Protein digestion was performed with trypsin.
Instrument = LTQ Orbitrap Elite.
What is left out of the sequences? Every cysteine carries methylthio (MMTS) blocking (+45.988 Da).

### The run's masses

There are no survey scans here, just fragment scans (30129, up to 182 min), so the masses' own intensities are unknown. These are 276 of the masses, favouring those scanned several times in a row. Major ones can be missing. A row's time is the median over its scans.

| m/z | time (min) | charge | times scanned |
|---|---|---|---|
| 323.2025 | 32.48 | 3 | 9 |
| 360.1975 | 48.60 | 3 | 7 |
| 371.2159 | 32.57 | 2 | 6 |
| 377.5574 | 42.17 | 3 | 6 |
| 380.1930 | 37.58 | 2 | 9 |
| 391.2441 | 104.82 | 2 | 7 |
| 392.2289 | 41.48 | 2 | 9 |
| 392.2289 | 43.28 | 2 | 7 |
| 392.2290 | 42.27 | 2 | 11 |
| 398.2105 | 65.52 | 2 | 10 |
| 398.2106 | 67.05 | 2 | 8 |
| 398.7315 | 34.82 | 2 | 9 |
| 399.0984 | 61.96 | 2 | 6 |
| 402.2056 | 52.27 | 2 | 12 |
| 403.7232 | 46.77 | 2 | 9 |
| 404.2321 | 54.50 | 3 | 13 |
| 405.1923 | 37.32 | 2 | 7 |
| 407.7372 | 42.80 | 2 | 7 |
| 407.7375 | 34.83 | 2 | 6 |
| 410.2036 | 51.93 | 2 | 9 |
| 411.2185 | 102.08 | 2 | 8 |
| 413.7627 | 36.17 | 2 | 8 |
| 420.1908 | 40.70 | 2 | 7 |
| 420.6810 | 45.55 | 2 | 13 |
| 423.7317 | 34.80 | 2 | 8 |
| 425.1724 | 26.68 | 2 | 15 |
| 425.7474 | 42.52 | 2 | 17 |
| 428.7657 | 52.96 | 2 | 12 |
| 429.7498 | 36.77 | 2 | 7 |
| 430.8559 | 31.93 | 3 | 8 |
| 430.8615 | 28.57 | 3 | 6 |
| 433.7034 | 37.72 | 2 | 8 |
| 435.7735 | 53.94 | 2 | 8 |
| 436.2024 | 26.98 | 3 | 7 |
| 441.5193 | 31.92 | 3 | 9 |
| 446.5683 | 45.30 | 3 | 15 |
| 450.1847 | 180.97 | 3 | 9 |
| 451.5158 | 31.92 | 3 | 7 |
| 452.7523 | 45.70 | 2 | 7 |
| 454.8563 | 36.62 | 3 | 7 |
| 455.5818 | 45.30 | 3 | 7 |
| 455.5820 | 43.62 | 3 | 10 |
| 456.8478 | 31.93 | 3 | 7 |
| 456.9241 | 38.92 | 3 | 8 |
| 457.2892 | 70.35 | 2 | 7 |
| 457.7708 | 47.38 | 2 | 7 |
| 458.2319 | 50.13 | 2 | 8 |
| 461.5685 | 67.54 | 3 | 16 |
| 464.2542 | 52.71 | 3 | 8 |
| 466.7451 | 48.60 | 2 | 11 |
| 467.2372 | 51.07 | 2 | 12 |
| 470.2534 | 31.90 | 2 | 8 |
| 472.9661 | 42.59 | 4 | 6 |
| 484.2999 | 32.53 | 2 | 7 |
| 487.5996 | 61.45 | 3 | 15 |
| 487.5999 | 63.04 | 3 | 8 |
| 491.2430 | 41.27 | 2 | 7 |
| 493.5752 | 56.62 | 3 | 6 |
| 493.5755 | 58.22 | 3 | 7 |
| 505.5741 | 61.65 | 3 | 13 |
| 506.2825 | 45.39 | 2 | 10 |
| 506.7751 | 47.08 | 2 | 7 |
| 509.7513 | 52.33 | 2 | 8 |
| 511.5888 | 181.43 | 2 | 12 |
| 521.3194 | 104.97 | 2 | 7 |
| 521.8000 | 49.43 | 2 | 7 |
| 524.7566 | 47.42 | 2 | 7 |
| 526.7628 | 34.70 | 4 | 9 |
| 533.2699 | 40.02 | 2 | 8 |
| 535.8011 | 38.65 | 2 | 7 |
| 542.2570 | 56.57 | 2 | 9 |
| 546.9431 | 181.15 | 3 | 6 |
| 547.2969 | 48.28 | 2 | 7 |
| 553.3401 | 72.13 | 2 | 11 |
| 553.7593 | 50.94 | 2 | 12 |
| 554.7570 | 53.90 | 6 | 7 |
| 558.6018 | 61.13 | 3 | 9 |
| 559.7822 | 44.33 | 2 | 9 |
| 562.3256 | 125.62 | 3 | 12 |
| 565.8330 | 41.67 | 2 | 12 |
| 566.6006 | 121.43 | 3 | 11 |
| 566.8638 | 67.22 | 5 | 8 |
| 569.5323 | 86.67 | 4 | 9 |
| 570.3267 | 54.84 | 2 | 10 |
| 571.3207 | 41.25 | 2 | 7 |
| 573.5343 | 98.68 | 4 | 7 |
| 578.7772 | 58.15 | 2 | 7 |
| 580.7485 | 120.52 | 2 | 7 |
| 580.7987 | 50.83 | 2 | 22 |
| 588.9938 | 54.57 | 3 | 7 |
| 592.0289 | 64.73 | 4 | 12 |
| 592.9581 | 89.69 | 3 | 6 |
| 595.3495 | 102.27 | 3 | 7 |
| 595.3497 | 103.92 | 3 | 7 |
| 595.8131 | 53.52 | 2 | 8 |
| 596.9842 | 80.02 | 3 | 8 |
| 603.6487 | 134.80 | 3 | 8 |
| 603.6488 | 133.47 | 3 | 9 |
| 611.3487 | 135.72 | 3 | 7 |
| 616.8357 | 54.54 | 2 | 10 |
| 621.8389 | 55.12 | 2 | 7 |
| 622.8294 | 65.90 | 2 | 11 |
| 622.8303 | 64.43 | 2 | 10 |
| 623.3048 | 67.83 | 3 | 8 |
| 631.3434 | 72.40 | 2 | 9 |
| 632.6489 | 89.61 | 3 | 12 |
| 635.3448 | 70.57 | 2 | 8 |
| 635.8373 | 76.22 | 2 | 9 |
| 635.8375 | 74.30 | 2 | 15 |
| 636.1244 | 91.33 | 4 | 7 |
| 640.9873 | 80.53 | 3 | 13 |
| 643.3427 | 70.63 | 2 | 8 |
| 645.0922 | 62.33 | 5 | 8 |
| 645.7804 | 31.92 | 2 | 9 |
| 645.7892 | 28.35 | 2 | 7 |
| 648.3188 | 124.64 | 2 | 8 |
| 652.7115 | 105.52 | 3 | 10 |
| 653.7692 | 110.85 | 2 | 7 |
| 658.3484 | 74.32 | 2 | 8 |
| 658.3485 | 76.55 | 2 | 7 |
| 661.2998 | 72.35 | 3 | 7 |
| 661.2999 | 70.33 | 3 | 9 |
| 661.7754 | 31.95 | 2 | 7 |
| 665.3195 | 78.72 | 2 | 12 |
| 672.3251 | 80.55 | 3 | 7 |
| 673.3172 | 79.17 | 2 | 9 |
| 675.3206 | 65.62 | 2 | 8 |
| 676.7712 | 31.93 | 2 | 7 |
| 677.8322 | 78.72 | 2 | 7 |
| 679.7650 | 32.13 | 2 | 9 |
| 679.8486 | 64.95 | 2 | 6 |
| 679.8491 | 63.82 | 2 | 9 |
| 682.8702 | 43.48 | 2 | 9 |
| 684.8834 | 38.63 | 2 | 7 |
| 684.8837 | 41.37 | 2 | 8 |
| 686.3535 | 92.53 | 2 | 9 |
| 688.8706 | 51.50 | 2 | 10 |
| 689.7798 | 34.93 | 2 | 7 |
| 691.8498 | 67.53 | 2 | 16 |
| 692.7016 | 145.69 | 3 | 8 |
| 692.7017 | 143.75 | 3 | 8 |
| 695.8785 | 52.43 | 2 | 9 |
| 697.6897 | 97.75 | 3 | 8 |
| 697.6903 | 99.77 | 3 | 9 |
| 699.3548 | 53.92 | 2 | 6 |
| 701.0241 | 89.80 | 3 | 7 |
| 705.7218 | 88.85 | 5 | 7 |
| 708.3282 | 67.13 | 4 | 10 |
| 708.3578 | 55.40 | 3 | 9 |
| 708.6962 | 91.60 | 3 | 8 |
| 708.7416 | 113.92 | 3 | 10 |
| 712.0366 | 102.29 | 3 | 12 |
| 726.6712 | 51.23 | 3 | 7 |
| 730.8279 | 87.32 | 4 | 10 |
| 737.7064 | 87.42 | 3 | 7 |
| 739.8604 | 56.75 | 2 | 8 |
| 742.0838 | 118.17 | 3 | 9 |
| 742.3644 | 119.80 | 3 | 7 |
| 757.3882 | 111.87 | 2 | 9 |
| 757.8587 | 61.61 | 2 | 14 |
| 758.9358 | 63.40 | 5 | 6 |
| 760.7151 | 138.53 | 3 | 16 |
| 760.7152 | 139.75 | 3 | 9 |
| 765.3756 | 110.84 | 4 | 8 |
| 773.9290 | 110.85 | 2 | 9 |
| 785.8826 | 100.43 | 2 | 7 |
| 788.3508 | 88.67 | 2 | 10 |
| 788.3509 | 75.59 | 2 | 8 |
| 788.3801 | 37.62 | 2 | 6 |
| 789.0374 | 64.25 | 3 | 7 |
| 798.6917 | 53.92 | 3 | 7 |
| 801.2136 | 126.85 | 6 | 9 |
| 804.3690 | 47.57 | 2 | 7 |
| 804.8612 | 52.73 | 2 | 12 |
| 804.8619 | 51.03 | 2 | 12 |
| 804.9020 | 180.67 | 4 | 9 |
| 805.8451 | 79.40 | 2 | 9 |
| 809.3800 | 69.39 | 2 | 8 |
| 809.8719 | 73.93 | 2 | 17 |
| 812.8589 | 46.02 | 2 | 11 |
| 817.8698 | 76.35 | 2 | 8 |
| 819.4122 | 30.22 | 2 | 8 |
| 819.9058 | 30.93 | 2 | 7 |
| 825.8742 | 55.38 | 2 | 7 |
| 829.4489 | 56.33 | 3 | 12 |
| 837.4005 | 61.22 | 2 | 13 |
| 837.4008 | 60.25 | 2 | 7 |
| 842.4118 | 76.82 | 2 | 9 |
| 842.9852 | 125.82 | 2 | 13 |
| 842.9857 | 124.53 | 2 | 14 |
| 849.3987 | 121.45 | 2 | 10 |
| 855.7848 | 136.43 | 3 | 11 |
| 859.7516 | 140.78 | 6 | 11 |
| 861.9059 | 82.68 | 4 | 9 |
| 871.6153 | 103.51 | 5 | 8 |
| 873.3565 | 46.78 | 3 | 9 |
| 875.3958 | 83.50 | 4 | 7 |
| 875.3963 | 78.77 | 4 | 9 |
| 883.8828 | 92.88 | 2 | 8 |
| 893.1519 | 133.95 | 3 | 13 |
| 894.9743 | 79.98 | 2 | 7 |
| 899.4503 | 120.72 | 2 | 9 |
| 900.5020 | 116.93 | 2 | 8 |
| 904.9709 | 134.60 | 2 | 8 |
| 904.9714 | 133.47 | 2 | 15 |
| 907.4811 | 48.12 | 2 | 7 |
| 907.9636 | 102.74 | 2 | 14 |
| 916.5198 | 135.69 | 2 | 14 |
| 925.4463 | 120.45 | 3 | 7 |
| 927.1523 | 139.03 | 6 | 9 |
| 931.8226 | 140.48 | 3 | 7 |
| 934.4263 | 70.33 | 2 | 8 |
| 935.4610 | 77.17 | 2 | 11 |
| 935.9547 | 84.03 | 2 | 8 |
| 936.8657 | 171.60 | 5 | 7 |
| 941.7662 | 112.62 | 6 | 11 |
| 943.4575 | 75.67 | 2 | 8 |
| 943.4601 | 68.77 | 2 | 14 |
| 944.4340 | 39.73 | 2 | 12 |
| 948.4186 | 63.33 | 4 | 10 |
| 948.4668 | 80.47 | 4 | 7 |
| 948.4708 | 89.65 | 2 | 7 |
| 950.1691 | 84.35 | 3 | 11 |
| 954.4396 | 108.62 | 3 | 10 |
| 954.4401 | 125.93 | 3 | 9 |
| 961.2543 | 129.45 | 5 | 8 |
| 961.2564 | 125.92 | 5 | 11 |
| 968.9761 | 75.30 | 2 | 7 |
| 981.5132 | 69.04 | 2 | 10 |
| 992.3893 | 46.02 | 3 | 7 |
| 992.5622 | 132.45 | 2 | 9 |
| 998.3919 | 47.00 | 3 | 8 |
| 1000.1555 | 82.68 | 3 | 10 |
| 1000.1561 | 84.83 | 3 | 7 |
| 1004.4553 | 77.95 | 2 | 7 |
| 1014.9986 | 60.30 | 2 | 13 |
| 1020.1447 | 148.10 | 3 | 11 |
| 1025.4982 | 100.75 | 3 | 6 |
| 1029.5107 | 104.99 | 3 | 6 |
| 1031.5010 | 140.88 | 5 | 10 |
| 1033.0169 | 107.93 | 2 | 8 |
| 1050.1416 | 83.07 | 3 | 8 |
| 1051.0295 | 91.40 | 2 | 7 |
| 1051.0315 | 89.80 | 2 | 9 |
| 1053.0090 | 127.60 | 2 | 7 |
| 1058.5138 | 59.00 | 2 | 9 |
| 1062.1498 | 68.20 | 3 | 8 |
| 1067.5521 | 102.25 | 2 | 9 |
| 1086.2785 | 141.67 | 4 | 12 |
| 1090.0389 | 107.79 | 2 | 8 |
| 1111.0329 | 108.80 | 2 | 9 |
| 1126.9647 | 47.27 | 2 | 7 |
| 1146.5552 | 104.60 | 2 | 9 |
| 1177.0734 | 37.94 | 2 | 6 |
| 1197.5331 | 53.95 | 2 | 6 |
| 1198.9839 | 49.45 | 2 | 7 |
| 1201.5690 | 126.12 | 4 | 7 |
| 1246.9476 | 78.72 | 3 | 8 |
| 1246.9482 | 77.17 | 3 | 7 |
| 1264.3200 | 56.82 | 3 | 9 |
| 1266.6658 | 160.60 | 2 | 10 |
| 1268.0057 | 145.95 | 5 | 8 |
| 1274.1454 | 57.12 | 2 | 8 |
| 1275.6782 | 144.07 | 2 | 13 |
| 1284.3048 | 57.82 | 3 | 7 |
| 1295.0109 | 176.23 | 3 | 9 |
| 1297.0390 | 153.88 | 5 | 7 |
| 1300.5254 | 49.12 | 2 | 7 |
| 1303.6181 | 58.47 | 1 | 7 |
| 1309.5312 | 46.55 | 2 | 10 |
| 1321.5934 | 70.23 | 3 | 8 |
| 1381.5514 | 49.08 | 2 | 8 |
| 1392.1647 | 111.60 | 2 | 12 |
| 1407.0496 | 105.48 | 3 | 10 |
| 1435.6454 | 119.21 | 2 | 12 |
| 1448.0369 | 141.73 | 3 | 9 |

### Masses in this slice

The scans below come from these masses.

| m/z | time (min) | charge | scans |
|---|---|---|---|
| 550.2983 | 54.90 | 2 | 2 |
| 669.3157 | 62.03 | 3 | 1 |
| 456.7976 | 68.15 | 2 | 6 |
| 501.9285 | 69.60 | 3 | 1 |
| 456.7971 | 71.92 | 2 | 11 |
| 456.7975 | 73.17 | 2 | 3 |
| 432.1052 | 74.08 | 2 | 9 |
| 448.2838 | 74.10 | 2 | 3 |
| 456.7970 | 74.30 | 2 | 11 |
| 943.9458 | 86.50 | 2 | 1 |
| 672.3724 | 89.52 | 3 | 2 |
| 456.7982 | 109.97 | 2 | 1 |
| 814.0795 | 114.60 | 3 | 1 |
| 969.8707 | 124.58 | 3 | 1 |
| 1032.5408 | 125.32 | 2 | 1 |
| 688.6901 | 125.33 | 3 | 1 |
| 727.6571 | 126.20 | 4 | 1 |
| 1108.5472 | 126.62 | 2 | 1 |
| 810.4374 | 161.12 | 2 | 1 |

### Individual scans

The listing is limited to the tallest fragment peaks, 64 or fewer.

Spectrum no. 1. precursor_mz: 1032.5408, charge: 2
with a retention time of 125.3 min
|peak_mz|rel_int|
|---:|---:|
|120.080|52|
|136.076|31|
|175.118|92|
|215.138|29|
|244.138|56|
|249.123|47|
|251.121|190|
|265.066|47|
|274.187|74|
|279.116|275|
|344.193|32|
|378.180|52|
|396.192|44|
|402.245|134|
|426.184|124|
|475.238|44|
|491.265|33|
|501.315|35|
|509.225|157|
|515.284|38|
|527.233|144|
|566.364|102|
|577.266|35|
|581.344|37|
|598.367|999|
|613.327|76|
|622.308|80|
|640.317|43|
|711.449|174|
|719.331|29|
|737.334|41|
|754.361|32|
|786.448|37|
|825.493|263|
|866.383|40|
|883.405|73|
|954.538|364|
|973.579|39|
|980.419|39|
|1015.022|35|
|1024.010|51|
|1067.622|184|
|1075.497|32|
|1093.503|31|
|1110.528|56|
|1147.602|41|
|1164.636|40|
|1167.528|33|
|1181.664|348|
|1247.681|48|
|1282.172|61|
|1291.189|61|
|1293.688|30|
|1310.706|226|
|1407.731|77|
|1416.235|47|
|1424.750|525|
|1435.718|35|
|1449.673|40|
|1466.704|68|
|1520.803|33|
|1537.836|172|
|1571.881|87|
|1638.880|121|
Potential peptides:
1) MFFTLNENLENLPVQVR [90%]
Fragment matches:
* 598.367 = y(5)
* 1424.750 = y(12)
* 954.538 = y(8)
* 1181.664 = y(10)
* 279.116 = b(2)
* 825.493 = y(7)
* 1310.706 = y(11)
* 251.121 = a(2)
* 1067.622 = y(9)
* 711.449 = y(6)
* 1537.836 = y(13)
* 509.225 = b(4)-H2O
* 527.233 = b(4)
* 402.245 = y(3)
* 426.184 = b(3)
* 1638.880 = y(14)
* 175.118 = y(1)
* 622.308 = b(5)-H2O
* 1407.731 = y(12)-NH3
* 274.187 = y(2)
* 883.405 = b(7)
* 1466.704 = b(12)
* 1110.528 = b(9)
* 120.080 = imm F
* 378.180 = int(FFT-H2O)
* 1024.010 = p-NH3^2
* 249.123 = int(FT)
* 396.192 = int(FFT)
* 640.317 = b(5)
* 737.334 = b(6)-NH3
* 1164.636 = y(10)-NH3
* 866.383 = b(7)-NH3
* 1449.673 = b(12)-NH3
* 980.419 = b(8)-NH3
* 581.344 = y(5)-NH3
* 501.315 = y(4)
* 1520.803 = y(13)-NH3
* 754.361 = b(6)
* 1093.503 = b(9)-NH3
* 1293.688 = y(11)-NH3
* 215.138 = int(TL)

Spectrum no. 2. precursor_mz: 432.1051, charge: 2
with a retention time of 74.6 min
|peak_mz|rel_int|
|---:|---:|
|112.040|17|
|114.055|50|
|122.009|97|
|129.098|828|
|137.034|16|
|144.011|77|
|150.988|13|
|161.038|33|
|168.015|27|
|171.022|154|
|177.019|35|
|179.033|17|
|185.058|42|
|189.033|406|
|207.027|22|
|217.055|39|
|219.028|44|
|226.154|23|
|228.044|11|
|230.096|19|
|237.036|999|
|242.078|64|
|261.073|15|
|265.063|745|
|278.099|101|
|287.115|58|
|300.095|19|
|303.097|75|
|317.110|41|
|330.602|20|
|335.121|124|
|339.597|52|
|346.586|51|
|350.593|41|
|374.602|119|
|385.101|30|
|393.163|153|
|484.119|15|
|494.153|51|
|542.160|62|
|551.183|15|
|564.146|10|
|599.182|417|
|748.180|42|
Potential peptides:
1) DCGCKPC [99%]
Fragment matches:
* 237.036 = a(2)
* 599.182 = y(5)
* 393.163 = y(3)
* 335.121 = int(GCK)
* 278.099 = int(CK)
* 542.160 = y(4)
* 339.597 = b(6)-H2O^2
* 748.180 = y(6)
* 168.015 = y(1)
* 226.154 = int(KP)
* 207.027 = int(CG)
* 300.095 = y(5)^2
* 484.119 = int(CGCK)

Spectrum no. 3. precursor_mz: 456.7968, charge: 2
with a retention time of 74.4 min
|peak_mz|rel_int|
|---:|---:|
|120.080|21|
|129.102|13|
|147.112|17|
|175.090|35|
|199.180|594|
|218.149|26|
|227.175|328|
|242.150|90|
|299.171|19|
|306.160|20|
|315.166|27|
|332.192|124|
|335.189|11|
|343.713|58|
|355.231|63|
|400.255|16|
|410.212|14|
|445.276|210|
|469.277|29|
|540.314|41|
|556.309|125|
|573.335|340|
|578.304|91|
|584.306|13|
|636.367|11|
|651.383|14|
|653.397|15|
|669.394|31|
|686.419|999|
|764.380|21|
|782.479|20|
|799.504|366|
Potential peptides:
1) ILIQLNAK [98%]
Fragment matches:
* 686.419 = y(6)
* 199.180 = a(2)
* 799.504 = y(7)
* 573.335 = y(5)
* 227.175 = b(2)
* 445.276 = y(4)
* 556.309 = y(5)-NH3
* 332.192 = y(3)
* 242.150 = int(IQ)
* 355.231 = int(LIQ)
* 343.713 = y(6)^2
* 669.394 = y(6)-NH3
* 469.277 = int(IQLN)
* 315.166 = y(3)-NH3
* 218.149 = y(2)
* 782.479 = y(7)-NH3
* 299.171 = int(LNA)
* 147.112 = y(1)
* 400.255 = y(7)^2
* 129.102 = y(1)-H2O

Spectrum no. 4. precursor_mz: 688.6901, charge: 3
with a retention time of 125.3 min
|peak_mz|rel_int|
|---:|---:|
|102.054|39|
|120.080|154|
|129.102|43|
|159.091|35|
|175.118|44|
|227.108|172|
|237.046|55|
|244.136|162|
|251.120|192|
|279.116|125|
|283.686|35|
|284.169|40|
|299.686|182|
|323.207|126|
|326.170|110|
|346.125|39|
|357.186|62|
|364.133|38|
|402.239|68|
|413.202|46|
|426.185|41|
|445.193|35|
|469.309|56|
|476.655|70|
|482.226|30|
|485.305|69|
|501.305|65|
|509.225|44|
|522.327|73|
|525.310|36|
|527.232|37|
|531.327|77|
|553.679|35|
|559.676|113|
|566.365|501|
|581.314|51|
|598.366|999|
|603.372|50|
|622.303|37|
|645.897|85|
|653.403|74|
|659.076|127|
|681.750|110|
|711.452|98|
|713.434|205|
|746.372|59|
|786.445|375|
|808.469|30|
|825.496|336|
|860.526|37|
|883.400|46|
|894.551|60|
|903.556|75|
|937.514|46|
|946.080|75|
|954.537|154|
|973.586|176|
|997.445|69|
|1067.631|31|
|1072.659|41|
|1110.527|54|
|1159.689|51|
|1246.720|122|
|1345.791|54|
The same neutral mass as scan 1, in a different charge state and at about the same time. The peaks in common include that scan's b(7), b(9), y(1), y(5), y(6), y(7), y(8) and y(9).
Potential peptides:
1) MFFTLNENLENLPVQVR [99%]
Fragment matches:
* 598.366 = y(5)
* 825.496 = y(7)
* 251.120 = a(2)
* 299.686 = y(5)^2
* 120.080 = imm F
* 954.537 = y(8)
* 279.116 = b(2)
* 711.452 = y(6)
* 997.445 = b(8)
* 1110.527 = b(9)
* 883.400 = b(7)
* 937.514 = y(8)-NH3
* 175.118 = y(1)
* 509.225 = b(4)-H2O
* 426.185 = b(3)
* 102.054 = imm E
* 527.232 = b(4)
* 622.303 = b(5)-H2O
* 525.310 = y(9)-H2O^2
* 1067.631 = y(9)
* 808.469 = y(7)-NH3

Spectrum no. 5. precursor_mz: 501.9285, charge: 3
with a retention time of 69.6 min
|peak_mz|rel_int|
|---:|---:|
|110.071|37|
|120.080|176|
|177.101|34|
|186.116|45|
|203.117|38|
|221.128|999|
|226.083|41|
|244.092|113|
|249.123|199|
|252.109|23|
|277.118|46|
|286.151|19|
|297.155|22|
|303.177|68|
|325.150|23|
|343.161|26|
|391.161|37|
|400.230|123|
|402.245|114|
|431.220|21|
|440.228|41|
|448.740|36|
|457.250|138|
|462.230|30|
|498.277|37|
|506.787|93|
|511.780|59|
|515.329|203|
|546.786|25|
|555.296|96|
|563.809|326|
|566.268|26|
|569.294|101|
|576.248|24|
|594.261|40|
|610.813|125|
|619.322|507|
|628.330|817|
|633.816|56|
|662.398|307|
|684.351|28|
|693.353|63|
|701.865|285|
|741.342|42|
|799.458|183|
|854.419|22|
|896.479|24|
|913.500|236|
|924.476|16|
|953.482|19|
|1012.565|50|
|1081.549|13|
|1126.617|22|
Potential peptides:
1) TFENVNHFLVQR [99%]
Fragment matches:
* 221.128 = a(2)
* 628.330 = y(10)^2
* 619.322 = y(10)-H2O^2
* 563.809 = y(9)^2
* 662.398 = y(5)
* 701.865 = y(11)^2
* 913.500 = y(7)
* 515.329 = y(4)
* 249.123 = b(2)
* 799.458 = y(6)
* 120.080 = imm F
* 457.250 = y(7)^2
* 400.230 = y(6)^2
* 402.245 = y(3)
* 244.092 = int(EN)
* 555.296 = y(9)-NH3^2
* 506.787 = y(8)^2
* 303.177 = y(2)
* 693.353 = y(11)-NH3^2
* 1012.565 = y(8)
* 277.118 = int(FE)
* 226.083 = int(EN-H2O)
* 391.161 = int(FEN)
* 110.071 = imm H
* 498.277 = y(8)-NH3^2
* 448.740 = y(7)-NH3^2
* 343.161 = int(ENV)
* 896.479 = y(7)-NH3
* 252.109 = int(NH)
* 325.150 = int(ENV-H2O)
* 1126.617 = y(9)
* 286.151 = y(2)-NH3

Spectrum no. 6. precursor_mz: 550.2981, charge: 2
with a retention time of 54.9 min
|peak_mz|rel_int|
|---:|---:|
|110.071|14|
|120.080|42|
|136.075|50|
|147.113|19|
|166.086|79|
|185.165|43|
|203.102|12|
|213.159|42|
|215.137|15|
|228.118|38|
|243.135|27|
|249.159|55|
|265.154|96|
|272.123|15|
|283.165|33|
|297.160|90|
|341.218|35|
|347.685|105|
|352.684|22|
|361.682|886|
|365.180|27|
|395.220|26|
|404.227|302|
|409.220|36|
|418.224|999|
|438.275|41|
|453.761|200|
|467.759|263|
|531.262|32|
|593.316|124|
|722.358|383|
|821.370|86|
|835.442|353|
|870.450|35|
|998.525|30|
Potential peptides:
1) TTRPHELVF [99%]
Fragment matches:
* 418.224 = b(7)^2
* 361.682 = b(6)^2
* 722.358 = b(6)
* 835.442 = b(7)
* 467.759 = b(8)^2
* 593.316 = b(5)
* 265.154 = y(2)
* 297.160 = b(5)^2
* 166.086 = y(1)
* 185.165 = int(LV-CO)
* 120.080 = imm F
* 213.159 = int(LV)
* 409.220 = b(7)-H2O^2
* 243.135 = int(EL)
* 215.137 = int(EL-CO)
* 110.071 = imm H
* 203.102 = b(2)

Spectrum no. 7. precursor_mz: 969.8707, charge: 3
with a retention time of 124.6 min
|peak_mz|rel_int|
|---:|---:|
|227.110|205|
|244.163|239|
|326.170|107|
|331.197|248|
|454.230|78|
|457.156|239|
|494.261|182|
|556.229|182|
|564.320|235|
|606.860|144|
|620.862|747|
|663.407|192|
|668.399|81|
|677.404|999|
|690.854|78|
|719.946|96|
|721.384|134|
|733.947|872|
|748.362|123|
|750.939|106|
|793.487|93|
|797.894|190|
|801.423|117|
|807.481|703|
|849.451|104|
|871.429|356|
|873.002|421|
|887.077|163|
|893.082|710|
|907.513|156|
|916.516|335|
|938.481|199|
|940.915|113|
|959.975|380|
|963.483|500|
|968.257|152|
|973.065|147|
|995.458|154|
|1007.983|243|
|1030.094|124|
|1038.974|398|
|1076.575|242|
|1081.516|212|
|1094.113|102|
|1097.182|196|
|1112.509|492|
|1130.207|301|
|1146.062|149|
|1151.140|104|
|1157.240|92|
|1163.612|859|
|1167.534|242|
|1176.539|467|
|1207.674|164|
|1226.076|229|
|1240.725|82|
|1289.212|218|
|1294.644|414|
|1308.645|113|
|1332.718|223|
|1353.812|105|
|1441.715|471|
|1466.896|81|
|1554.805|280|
Potential peptides:
1) KFRPQLQTQLILFMSLNQNIYSPK [99%]
Fragment matches:
* 677.404 = b(11)^2
* 733.947 = b(12)^2
* 1163.612 = y(10)
* 620.862 = b(10)^2
* 807.481 = b(13)^2
* 963.483 = y(8)
* 1441.715 = y(12)
* 873.002 = b(14)^2
* 1294.644 = y(11)
* 916.516 = b(15)^2
* 1554.805 = y(13)
* 331.197 = y(3)
* 1076.575 = y(9)
* 244.163 = y(2)
* 564.320 = b(9)^2
* 1332.718 = b(22)^2
* 1289.212 = b(21)^2
* 494.261 = y(4)
* 1207.674 = b(20)^2
* 907.513 = b(15)-H2O^2
* 973.065 = b(16)^2
* 721.384 = y(6)
* 1030.094 = b(17)^2
* 1353.812 = b(11)
* 849.451 = y(7)
* 1151.140 = b(19)^2
* 1094.113 = b(18)^2
* 1240.725 = b(10)
* 1466.896 = b(12)
* 668.399 = b(11)-H2O^2

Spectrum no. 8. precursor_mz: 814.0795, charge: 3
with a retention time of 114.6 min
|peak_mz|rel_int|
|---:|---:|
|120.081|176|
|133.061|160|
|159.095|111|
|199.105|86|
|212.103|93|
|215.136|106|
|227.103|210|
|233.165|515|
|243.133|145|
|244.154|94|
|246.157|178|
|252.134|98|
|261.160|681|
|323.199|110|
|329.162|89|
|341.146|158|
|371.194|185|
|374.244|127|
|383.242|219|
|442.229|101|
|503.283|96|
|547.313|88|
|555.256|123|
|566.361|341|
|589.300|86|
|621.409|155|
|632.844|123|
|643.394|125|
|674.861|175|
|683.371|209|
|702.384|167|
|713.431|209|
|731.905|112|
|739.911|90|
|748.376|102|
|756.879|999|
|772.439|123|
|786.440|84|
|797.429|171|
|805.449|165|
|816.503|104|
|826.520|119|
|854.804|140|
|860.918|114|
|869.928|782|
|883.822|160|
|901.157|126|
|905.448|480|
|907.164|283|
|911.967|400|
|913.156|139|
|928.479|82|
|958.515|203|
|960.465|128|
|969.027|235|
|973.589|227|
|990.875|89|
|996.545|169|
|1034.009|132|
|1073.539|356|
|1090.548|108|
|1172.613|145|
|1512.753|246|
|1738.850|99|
Potential peptides:
1) LFIEQAPEPNEVDWEFIHVK [99%]
Fragment matches:
* 756.879 = y(12)^2
* 869.928 = y(14)^2
* 261.160 = b(2)
* 233.165 = a(2)
* 905.448 = y(15)^2
* 1073.539 = y(8)
* 1512.753 = y(12)
* 383.242 = y(3)
* 227.103 = int(PE)
* 958.515 = y(7)
* 371.194 = int(IEQ)
* 120.081 = imm F
* 702.384 = b(6)
* 341.146 = int(EPN)
* 243.133 = int(IE)
* 1172.613 = y(9)
* 960.465 = y(16)-H2O^2
* 374.244 = b(3)
* 643.394 = y(5)
* 772.439 = y(6)
* 860.918 = y(14)-H2O^2
* 1090.548 = y(18)^2
* 442.229 = int(IEQA)
* 1738.850 = y(14)
* 503.283 = b(4)
* 212.103 = int(PN)
* 928.479 = b(8)

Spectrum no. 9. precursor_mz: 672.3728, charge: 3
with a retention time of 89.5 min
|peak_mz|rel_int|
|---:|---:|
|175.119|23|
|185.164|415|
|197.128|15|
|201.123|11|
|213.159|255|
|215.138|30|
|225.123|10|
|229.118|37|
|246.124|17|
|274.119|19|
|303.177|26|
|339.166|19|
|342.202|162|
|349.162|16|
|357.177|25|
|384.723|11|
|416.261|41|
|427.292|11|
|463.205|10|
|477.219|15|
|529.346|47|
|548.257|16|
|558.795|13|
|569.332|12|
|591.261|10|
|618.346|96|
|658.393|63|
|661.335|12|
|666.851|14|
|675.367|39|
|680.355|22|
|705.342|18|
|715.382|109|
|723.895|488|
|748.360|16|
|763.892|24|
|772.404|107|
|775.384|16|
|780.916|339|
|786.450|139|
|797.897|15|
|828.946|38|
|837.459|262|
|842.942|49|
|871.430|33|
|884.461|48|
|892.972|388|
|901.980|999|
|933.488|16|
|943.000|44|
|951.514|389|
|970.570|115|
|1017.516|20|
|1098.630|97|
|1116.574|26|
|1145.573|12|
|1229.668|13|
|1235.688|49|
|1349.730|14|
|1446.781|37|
Potential peptides:
1) IVEINPNHQAIQELLQR [99%]
Fragment matches:
* 901.980 = y(15)^2
* 723.895 = y(12)^2
* 185.164 = a(2)
* 951.514 = y(16)^2
* 892.972 = y(15)-H2O^2
* 780.916 = y(13)^2
* 837.459 = y(14)^2
* 213.159 = b(2)
* 342.202 = b(3)
* 786.450 = y(6)
* 970.570 = y(8)
* 715.382 = y(12)-NH3^2
* 772.404 = y(13)-NH3^2
* 1098.630 = y(9)
* 618.346 = y(10)^2
* 658.393 = y(5)
* 1235.688 = y(10)
* 529.346 = y(4)
* 943.000 = y(16)-NH3^2
* 416.261 = y(3)
* 675.367 = y(11)^2
* 828.946 = y(14)-NH3^2
* 229.118 = int(VE)
* 1446.781 = y(12)
* 1116.574 = b(10)
* 303.177 = y(2)
* 357.177 = int(EIN)
* 175.119 = y(1)
* 339.166 = int(EIN-H2O)
* 548.257 = int(PNHQA)
* 349.162 = int(PNH)
* 477.219 = int(PNHQ)
* 1349.730 = y(11)
* 666.851 = y(11)-NH3^2
* 1229.668 = b(11)
* 558.795 = b(10)^2
* 569.332 = b(5)
* 201.123 = int(VE-CO)
* 384.723 = y(6)-H2O^2
* 463.205 = int(NPNH)

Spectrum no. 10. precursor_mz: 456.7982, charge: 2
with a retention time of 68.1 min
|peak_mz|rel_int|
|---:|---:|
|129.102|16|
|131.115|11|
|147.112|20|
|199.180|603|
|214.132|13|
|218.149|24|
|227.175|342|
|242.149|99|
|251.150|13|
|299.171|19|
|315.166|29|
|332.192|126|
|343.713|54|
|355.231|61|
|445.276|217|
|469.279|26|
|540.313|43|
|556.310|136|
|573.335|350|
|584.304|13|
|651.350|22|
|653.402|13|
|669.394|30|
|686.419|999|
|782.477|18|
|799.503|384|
The same precursor as scan 3, but 6 min earlier. The peaks in common include scan 3's y(1), y(2), y(3), y(4), y(5), y(6), y(6)^2 and y(7).
Potential peptides:
1) ILIQLNAK [99%]
Fragment matches:
* 686.419 = y(6)
* 199.180 = a(2)
* 799.503 = y(7)
* 573.335 = y(5)
* 227.175 = b(2)
* 445.276 = y(4)
* 556.310 = y(5)-NH3
* 332.192 = y(3)
* 242.149 = int(IQ)
* 355.231 = int(LIQ)
* 343.713 = y(6)^2
* 669.394 = y(6)-NH3
* 315.166 = y(3)-NH3
* 469.279 = int(IQLN)
* 218.149 = y(2)
* 147.112 = y(1)
* 299.171 = int(LNA)
* 782.477 = y(7)-NH3
* 129.102 = y(1)-H2O

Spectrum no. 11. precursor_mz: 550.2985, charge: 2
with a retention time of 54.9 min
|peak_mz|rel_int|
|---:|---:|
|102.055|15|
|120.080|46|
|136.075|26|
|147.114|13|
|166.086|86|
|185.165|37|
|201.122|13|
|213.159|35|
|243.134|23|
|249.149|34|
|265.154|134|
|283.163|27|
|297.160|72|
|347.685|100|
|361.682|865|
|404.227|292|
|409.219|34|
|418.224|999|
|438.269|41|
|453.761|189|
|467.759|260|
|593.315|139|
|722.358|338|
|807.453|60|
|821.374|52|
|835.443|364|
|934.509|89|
The same precursor as scan 6 and at about the same time. The peaks in common include that scan's b(5)^2, b(6), b(6)^2, b(7), b(7)^2, b(8)^2, y(1) and y(2).
Potential peptides:
1) TTRPHELVF [95%]
Fragment matches:
* 418.224 = b(7)^2
* 361.682 = b(6)^2
* 835.443 = b(7)
* 722.358 = b(6)
* 467.759 = b(8)^2
* 593.315 = b(5)
* 265.154 = y(2)
* 934.509 = b(8)
* 166.086 = y(1)
* 297.160 = b(5)^2
* 120.080 = imm F
* 185.165 = int(LV-CO)
* 213.159 = int(LV)
* 409.219 = b(7)-H2O^2
* 243.134 = int(EL)
* 102.055 = imm E

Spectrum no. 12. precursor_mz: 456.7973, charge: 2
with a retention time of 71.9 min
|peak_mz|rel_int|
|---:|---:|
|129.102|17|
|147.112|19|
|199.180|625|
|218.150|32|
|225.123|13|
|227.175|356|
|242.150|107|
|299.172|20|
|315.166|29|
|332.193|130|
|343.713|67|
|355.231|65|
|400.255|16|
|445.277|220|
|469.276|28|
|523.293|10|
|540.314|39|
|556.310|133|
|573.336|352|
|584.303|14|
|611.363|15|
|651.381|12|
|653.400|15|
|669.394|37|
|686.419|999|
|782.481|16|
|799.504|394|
Same precursor as scan 3, but 2 min earlier. The peaks in common include scan 3's y(2), y(3), y(4), y(5), y(6), y(6)^2, y(7) and y(7)^2.
Potential peptides:
1) ILIQLNAK [99%]
Fragment matches:
* 686.419 = y(6)
* 199.180 = a(2)
* 799.504 = y(7)
* 227.175 = b(2)
* 573.336 = y(5)
* 445.277 = y(4)
* 556.310 = y(5)-NH3
* 332.193 = y(3)
* 242.150 = int(IQ)
* 343.713 = y(6)^2
* 355.231 = int(LIQ)
* 669.394 = y(6)-NH3
* 218.150 = y(2)
* 315.166 = y(3)-NH3
* 469.276 = int(IQLN)
* 299.172 = int(LNA)
* 147.112 = y(1)
* 129.102 = y(1)-H2O
* 782.481 = y(7)-NH3
* 400.255 = y(7)^2

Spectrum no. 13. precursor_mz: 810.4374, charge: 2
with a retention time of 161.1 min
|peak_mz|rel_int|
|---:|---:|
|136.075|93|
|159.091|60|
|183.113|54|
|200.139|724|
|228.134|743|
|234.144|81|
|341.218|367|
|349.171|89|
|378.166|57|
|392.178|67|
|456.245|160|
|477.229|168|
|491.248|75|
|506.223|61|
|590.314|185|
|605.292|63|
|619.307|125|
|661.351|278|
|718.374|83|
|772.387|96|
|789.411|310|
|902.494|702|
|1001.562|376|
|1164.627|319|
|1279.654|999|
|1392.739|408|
Potential peptides:
1) NLIDYVIQALQDSK [99%]
Fragment matches:
* 1279.654 = y(11)
* 228.134 = b(2)
* 200.139 = a(2)
* 902.494 = y(8)
* 1392.739 = y(12)
* 1001.562 = y(9)
* 341.218 = b(3)
* 1164.627 = y(10)
* 789.411 = y(7)
* 661.351 = y(6)
* 590.314 = y(5)
* 477.229 = y(4)
* 456.245 = b(4)
* 619.307 = b(5)
* 772.387 = y(7)-NH3
* 136.075 = imm Y
* 349.171 = y(3)
* 718.374 = b(6)
* 234.144 = y(2)
* 491.248 = int(IDYV)
* 392.178 = int(IDY)
* 378.166 = int(DYV)

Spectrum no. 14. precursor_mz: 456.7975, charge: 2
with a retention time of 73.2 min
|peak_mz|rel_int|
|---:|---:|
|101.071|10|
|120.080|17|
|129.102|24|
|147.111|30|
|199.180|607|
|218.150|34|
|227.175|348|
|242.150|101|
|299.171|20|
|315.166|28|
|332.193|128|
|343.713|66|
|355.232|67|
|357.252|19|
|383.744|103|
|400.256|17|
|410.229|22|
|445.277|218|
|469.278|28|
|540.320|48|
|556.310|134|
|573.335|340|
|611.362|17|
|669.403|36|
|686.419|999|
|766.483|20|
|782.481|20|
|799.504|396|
Same precursor as scan 12. Shared peaks include scan 12's y(2), y(3), y(4), y(5), y(6), y(6)^2, y(7) and y(7)^2.
Potential peptides:
1) ILIQLNAK [98%]
Fragment matches:
* 686.419 = y(6)
* 199.180 = a(2)
* 799.504 = y(7)
* 227.175 = b(2)
* 573.335 = y(5)
* 445.277 = y(4)
* 556.310 = y(5)-NH3
* 332.193 = y(3)
* 242.150 = int(IQ)
* 355.232 = int(LIQ)
* 343.713 = y(6)^2
* 218.150 = y(2)
* 147.111 = y(1)
* 315.166 = y(3)-NH3
* 469.278 = int(IQLN)
* 129.102 = y(1)-H2O
* 782.481 = y(7)-NH3
* 766.483 = b(7)
* 299.171 = int(LNA)
* 400.256 = y(7)^2
* 101.071 = imm Q

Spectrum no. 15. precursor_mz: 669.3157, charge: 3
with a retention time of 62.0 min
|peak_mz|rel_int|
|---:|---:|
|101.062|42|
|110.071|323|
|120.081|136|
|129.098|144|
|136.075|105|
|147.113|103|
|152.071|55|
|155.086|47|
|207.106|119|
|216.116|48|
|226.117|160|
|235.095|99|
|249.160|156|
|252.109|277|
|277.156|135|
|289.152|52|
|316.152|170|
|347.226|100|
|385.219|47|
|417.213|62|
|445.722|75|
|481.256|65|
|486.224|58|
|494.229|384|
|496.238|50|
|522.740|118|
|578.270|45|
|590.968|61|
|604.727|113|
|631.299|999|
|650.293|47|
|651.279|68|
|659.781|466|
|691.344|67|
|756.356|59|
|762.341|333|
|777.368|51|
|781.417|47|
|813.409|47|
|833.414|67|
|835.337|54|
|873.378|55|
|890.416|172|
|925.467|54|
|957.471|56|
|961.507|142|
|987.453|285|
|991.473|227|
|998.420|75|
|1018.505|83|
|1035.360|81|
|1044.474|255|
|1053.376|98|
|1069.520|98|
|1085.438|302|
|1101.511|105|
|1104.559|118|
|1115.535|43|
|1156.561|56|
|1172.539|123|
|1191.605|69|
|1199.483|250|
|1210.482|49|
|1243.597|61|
Potential peptides:
1) VYTQAGAAAGAGPQMPNMNR picked at isotope +1 [90%]
Fragment matches:
* 631.299 = y(5)
* 494.229 = y(8)^2
* 762.341 = y(6)
* 987.453 = y(8)
* 1044.474 = y(9)
* 316.152 = y(5)^2
* 226.117 = int(AGP)
* 1172.539 = y(11)
* 522.740 = y(9)^2
* 136.075 = imm Y
* 1018.505 = b(12)
* 691.344 = b(7)
* 833.414 = b(9)
* 1243.597 = b(14)
* 873.378 = y(7)-NH3
* 1115.535 = b(13)

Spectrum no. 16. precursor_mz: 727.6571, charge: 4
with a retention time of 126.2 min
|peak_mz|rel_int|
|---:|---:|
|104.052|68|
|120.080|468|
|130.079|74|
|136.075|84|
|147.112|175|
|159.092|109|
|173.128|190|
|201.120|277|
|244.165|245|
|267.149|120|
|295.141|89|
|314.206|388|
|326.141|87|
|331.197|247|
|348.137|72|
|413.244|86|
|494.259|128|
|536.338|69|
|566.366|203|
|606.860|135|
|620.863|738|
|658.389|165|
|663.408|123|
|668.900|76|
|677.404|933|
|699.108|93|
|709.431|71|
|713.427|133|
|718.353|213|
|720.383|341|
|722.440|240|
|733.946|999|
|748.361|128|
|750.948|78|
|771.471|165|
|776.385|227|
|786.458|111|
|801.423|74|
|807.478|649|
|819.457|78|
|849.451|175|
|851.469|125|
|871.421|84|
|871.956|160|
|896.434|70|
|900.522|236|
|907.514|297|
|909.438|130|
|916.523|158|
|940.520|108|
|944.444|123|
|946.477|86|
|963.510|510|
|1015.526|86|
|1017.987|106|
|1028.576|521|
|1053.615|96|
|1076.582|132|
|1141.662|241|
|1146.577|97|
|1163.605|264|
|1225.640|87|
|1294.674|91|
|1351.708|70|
The same neutral mass as scan 7, in a different charge state, but 2 min later. Recurring here: scan 7's b(13)^2, b(15)^2, y(2), y(3), y(4), y(7), y(9) and y(10).
Potential peptides:
1) KFRPQLQTQLILFMSLNQNIYSPK [90%]
Fragment matches:
* 733.946 = b(12)^2
* 677.404 = b(11)^2
* 620.863 = b(10)^2
* 807.478 = b(13)^2
* 120.080 = imm F
* 907.514 = b(15)-H2O^2
* 1163.605 = y(10)
* 331.197 = y(3)
* 244.165 = y(2)
* 147.112 = y(1)
* 849.451 = y(7)
* 916.523 = b(15)^2
* 1076.582 = y(9)
* 494.259 = y(4)
* 1146.577 = y(10)-NH3
* 136.075 = imm Y
* 104.052 = imm M

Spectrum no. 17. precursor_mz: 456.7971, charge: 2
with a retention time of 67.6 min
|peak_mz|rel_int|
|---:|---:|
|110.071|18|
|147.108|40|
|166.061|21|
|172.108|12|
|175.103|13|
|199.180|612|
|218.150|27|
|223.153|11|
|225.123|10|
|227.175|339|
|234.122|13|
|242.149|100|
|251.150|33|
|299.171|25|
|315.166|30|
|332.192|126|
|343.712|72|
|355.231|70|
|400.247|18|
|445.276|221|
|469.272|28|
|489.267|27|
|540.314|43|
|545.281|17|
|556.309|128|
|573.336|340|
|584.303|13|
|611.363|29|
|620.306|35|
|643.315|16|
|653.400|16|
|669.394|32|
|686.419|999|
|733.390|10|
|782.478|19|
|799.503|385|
The same precursor as scan 12, but 4 min earlier. The peaks in common include scan 12's b(2), y(2), y(3), y(4), y(5), y(6), y(6)^2 and y(7).
Potential peptides:
1) ILIQLNAK [95%]
Fragment matches:
* 686.419 = y(6)
* 199.180 = a(2)
* 799.503 = y(7)
* 573.336 = y(5)
* 227.175 = b(2)
* 445.276 = y(4)
* 556.309 = y(5)-NH3
* 332.192 = y(3)
* 242.149 = int(IQ)
* 343.712 = y(6)^2
* 355.231 = int(LIQ)
* 669.394 = y(6)-NH3
* 315.166 = y(3)-NH3
* 218.150 = y(2)
* 299.171 = int(LNA)
* 782.478 = y(7)-NH3

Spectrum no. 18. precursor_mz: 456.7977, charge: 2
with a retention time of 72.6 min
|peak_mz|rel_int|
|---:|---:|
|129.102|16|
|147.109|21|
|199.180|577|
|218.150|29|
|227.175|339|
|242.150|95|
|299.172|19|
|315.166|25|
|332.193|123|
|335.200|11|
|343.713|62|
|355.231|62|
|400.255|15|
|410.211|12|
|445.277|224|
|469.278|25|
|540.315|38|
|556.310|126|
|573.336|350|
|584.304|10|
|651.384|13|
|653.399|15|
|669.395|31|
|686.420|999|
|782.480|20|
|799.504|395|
The same precursor as scan 14. The peaks in common include scan 14's y(2), y(3), y(4), y(5), y(6), y(6)^2, y(7) and y(7)^2.
Potential peptides:
1) ILIQLNAK [98%]
Fragment matches:
* 686.420 = y(6)
* 199.180 = a(2)
* 799.504 = y(7)
* 573.336 = y(5)
* 227.175 = b(2)
* 445.277 = y(4)
* 556.310 = y(5)-NH3
* 332.193 = y(3)
* 242.150 = int(IQ)
* 343.713 = y(6)^2
* 355.231 = int(LIQ)
* 669.395 = y(6)-NH3
* 218.150 = y(2)
* 315.166 = y(3)-NH3
* 469.278 = int(IQLN)
* 782.480 = y(7)-NH3
* 299.172 = int(LNA)
* 129.102 = y(1)-H2O
* 400.255 = y(7)^2
* 335.200 = y(6)-NH3^2

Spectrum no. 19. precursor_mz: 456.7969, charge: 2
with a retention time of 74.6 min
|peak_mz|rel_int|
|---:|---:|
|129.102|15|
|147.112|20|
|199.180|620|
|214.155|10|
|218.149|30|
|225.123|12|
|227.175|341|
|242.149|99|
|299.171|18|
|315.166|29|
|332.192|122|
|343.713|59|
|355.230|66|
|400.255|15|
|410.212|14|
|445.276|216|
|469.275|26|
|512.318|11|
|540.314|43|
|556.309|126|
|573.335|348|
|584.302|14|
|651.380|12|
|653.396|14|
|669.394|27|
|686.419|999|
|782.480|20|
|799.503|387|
Same precursor as scan 3 and at about the same time. Shared peaks include scan 3's y(2), y(3), y(4), y(5), y(6), y(6)^2, y(7) and y(7)^2.
Potential peptides:
1) ILIQLNAK [99%]
Fragment matches:
* 686.419 = y(6)
* 199.180 = a(2)
* 799.503 = y(7)
* 573.335 = y(5)
* 227.175 = b(2)
* 445.276 = y(4)
* 556.309 = y(5)-NH3
* 332.192 = y(3)
* 242.149 = int(IQ)
* 355.230 = int(LIQ)
* 343.713 = y(6)^2
* 218.149 = y(2)
* 315.166 = y(3)-NH3
* 669.394 = y(6)-NH3
* 469.275 = int(IQLN)
* 147.112 = y(1)
* 782.480 = y(7)-NH3
* 299.171 = int(LNA)
* 400.255 = y(7)^2
* 129.102 = y(1)-H2O
* 214.155 = int(IQ-CO)

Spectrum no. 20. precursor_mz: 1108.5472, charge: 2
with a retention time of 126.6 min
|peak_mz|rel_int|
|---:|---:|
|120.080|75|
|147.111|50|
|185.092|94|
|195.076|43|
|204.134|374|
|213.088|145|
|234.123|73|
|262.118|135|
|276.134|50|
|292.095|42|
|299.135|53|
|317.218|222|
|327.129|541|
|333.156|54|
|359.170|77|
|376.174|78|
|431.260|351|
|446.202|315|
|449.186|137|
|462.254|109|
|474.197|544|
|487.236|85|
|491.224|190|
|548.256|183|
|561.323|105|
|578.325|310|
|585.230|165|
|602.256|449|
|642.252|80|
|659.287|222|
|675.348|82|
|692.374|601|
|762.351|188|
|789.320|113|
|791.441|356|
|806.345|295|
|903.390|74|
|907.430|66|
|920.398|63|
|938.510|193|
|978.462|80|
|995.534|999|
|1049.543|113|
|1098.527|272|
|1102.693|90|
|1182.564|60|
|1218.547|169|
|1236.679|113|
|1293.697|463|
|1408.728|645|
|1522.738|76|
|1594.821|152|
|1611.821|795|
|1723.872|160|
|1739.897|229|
Potential peptides:
1) DPNFQGFNGQIGFVNFNIGK picked at isotope +3 [99%]
Fragment matches:
* 995.534 = y(9)
* 1611.821 = y(15)
* 692.374 = y(6)
* 474.197 = b(4)
* 327.129 = b(3)
* 1293.697 = y(12)
* 602.256 = b(5)
* 204.134 = y(2)
* 791.441 = y(7)
* 431.260 = y(4)
* 446.202 = a(4)
* 578.325 = y(5)
* 806.345 = b(7)
* 1098.527 = p-NH3^2
* 1739.897 = y(16)
* 317.218 = y(3)
* 659.287 = b(6)
* 938.510 = y(8)
* 1218.547 = b(11)
* 585.230 = b(5)-NH3
* 1594.821 = y(15)-NH3
* 213.088 = b(2)
* 262.118 = int(NF)
* 1049.543 = y(19)^2
* 789.320 = b(7)-NH3
* 1236.679 = y(11)
* 185.092 = a(2)
* 675.348 = y(6)-NH3
* 642.252 = b(6)-NH3
* 359.170 = int(PNF)
* 120.080 = imm F
* 234.123 = int(NF-CO)
* 920.398 = b(8)
* 333.156 = int(FQG)
* 299.135 = a(3)
* 147.111 = y(1)
* 276.134 = int(FQ)
* 195.076 = b(2)-H2O

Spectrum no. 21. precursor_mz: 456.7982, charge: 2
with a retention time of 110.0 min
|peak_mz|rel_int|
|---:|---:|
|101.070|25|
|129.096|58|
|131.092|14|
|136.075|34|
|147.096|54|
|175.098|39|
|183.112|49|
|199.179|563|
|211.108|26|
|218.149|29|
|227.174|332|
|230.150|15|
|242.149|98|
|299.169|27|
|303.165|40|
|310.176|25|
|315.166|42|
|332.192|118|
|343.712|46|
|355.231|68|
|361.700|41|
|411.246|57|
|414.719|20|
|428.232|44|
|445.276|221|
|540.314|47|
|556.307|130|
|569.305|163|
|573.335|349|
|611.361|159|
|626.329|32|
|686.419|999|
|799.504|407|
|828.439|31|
The same precursor as scan 10, but 42 min later. The peaks in common include scan 10's b(2), y(2), y(3), y(4), y(5), y(6), y(6)^2 and y(7).
Potential peptides:
1) ILIQLNAK [95%]
Fragment matches:
* 686.419 = y(6)
* 199.179 = a(2)
* 799.504 = y(7)
* 573.335 = y(5)
* 227.174 = b(2)
* 445.276 = y(4)
* 556.307 = y(5)-NH3
* 332.192 = y(3)
* 242.149 = int(IQ)
* 355.231 = int(LIQ)
* 343.712 = y(6)^2
* 315.166 = y(3)-NH3
* 218.149 = y(2)
* 299.169 = int(LNA)
* 101.070 = imm Q

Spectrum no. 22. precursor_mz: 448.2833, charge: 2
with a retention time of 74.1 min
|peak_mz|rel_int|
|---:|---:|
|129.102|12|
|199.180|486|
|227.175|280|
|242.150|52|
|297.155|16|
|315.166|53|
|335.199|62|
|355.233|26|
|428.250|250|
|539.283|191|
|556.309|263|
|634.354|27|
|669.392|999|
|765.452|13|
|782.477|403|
Compared with scan 3, the neutral mass is about 17.03 Da lighter. Shared peaks include scan 3's b(2). Shifted by that mass, divided by the ion's charge: that scan's y(3) to 315.166, y(4) to 428.250, y(5) to 556.309, y(6) to 669.392, y(6)^2 to 335.199.
Potential peptides:
1) ILIQLN(-17.03)AK [75%]
Fragment matches:
* 669.392 = y(6)
* 199.180 = a(2)
* 782.477 = y(7)
* 227.175 = b(2)
* 556.309 = y(5)
* 428.250 = y(4)
* 539.283 = y(5)-NH3
* 335.199 = y(6)^2
* 315.166 = y(3)
* 242.150 = int(IQ)
* 355.233 = int(LIQ)
* 297.155 = y(3)-H2O
* 765.452 = y(7)-NH3
* 129.102 = y(1)-H2O

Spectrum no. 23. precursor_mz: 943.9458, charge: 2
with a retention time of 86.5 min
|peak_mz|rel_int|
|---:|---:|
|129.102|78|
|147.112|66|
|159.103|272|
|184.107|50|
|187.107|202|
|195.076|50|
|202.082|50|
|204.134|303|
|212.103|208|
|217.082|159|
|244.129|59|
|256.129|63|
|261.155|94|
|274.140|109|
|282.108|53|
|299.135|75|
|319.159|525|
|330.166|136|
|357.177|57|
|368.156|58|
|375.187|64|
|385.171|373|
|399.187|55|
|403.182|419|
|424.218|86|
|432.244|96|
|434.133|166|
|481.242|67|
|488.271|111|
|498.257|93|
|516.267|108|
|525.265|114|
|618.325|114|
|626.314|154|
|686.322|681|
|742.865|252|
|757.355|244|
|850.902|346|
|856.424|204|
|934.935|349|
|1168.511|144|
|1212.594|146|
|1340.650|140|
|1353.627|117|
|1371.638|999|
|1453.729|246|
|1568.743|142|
Potential peptides:
1) NPACIQDQIVMTTYNK picked at isotope +2 [90%]
Fragment matches:
* 1453.729 = y(12)
* 757.355 = y(6)
* 212.103 = b(2)
* 856.424 = y(7)
* 626.314 = y(5)
* 1212.594 = y(10)
* 1340.650 = y(11)
* 525.265 = y(4)
* 261.155 = y(2)
* 424.218 = y(3)
* 129.102 = y(1)-H2O
* 147.112 = y(1)
* 244.129 = y(2)-NH3
* 357.177 = int(IQD)
* 195.076 = b(2)-NH3
* 184.107 = a(2)

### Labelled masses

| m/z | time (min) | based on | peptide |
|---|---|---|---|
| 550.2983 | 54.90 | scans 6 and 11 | TTRPHELVF |
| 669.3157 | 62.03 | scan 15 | VYTQAGAAAGAGPQMPNMNR picked at isotope +1 |
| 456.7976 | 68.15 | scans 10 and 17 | ILIQLNAK |
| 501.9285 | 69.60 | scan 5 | TFENVNHFLVQR |
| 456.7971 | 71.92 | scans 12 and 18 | ILIQLNAK |
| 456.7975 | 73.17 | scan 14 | ILIQLNAK |
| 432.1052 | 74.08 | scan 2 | DCGCKPC |
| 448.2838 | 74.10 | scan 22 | ILIQLN(-17.03)AK (uncertain) |
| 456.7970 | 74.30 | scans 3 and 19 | ILIQLNAK |
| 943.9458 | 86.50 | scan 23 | NPACIQDQIVMTTYNK picked at isotope +2 |
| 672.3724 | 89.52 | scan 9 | IVEINPNHQAIQELLQR |
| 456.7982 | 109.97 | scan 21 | ILIQLNAK |
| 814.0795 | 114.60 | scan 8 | LFIEQAPEPNEVDWEFIHVK |
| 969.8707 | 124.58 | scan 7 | KFRPQLQTQLILFMSLNQNIYSPK |
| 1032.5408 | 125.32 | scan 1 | MFFTLNENLENLPVQVR |
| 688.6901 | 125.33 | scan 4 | MFFTLNENLENLPVQVR |
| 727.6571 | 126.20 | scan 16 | KFRPQLQTQLILFMSLNQNIYSPK |
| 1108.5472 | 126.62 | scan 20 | DPNFQGFNGQIGFVNFNIGK picked at isotope +3 |
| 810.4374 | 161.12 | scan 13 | NLIDYVIQALQDSK |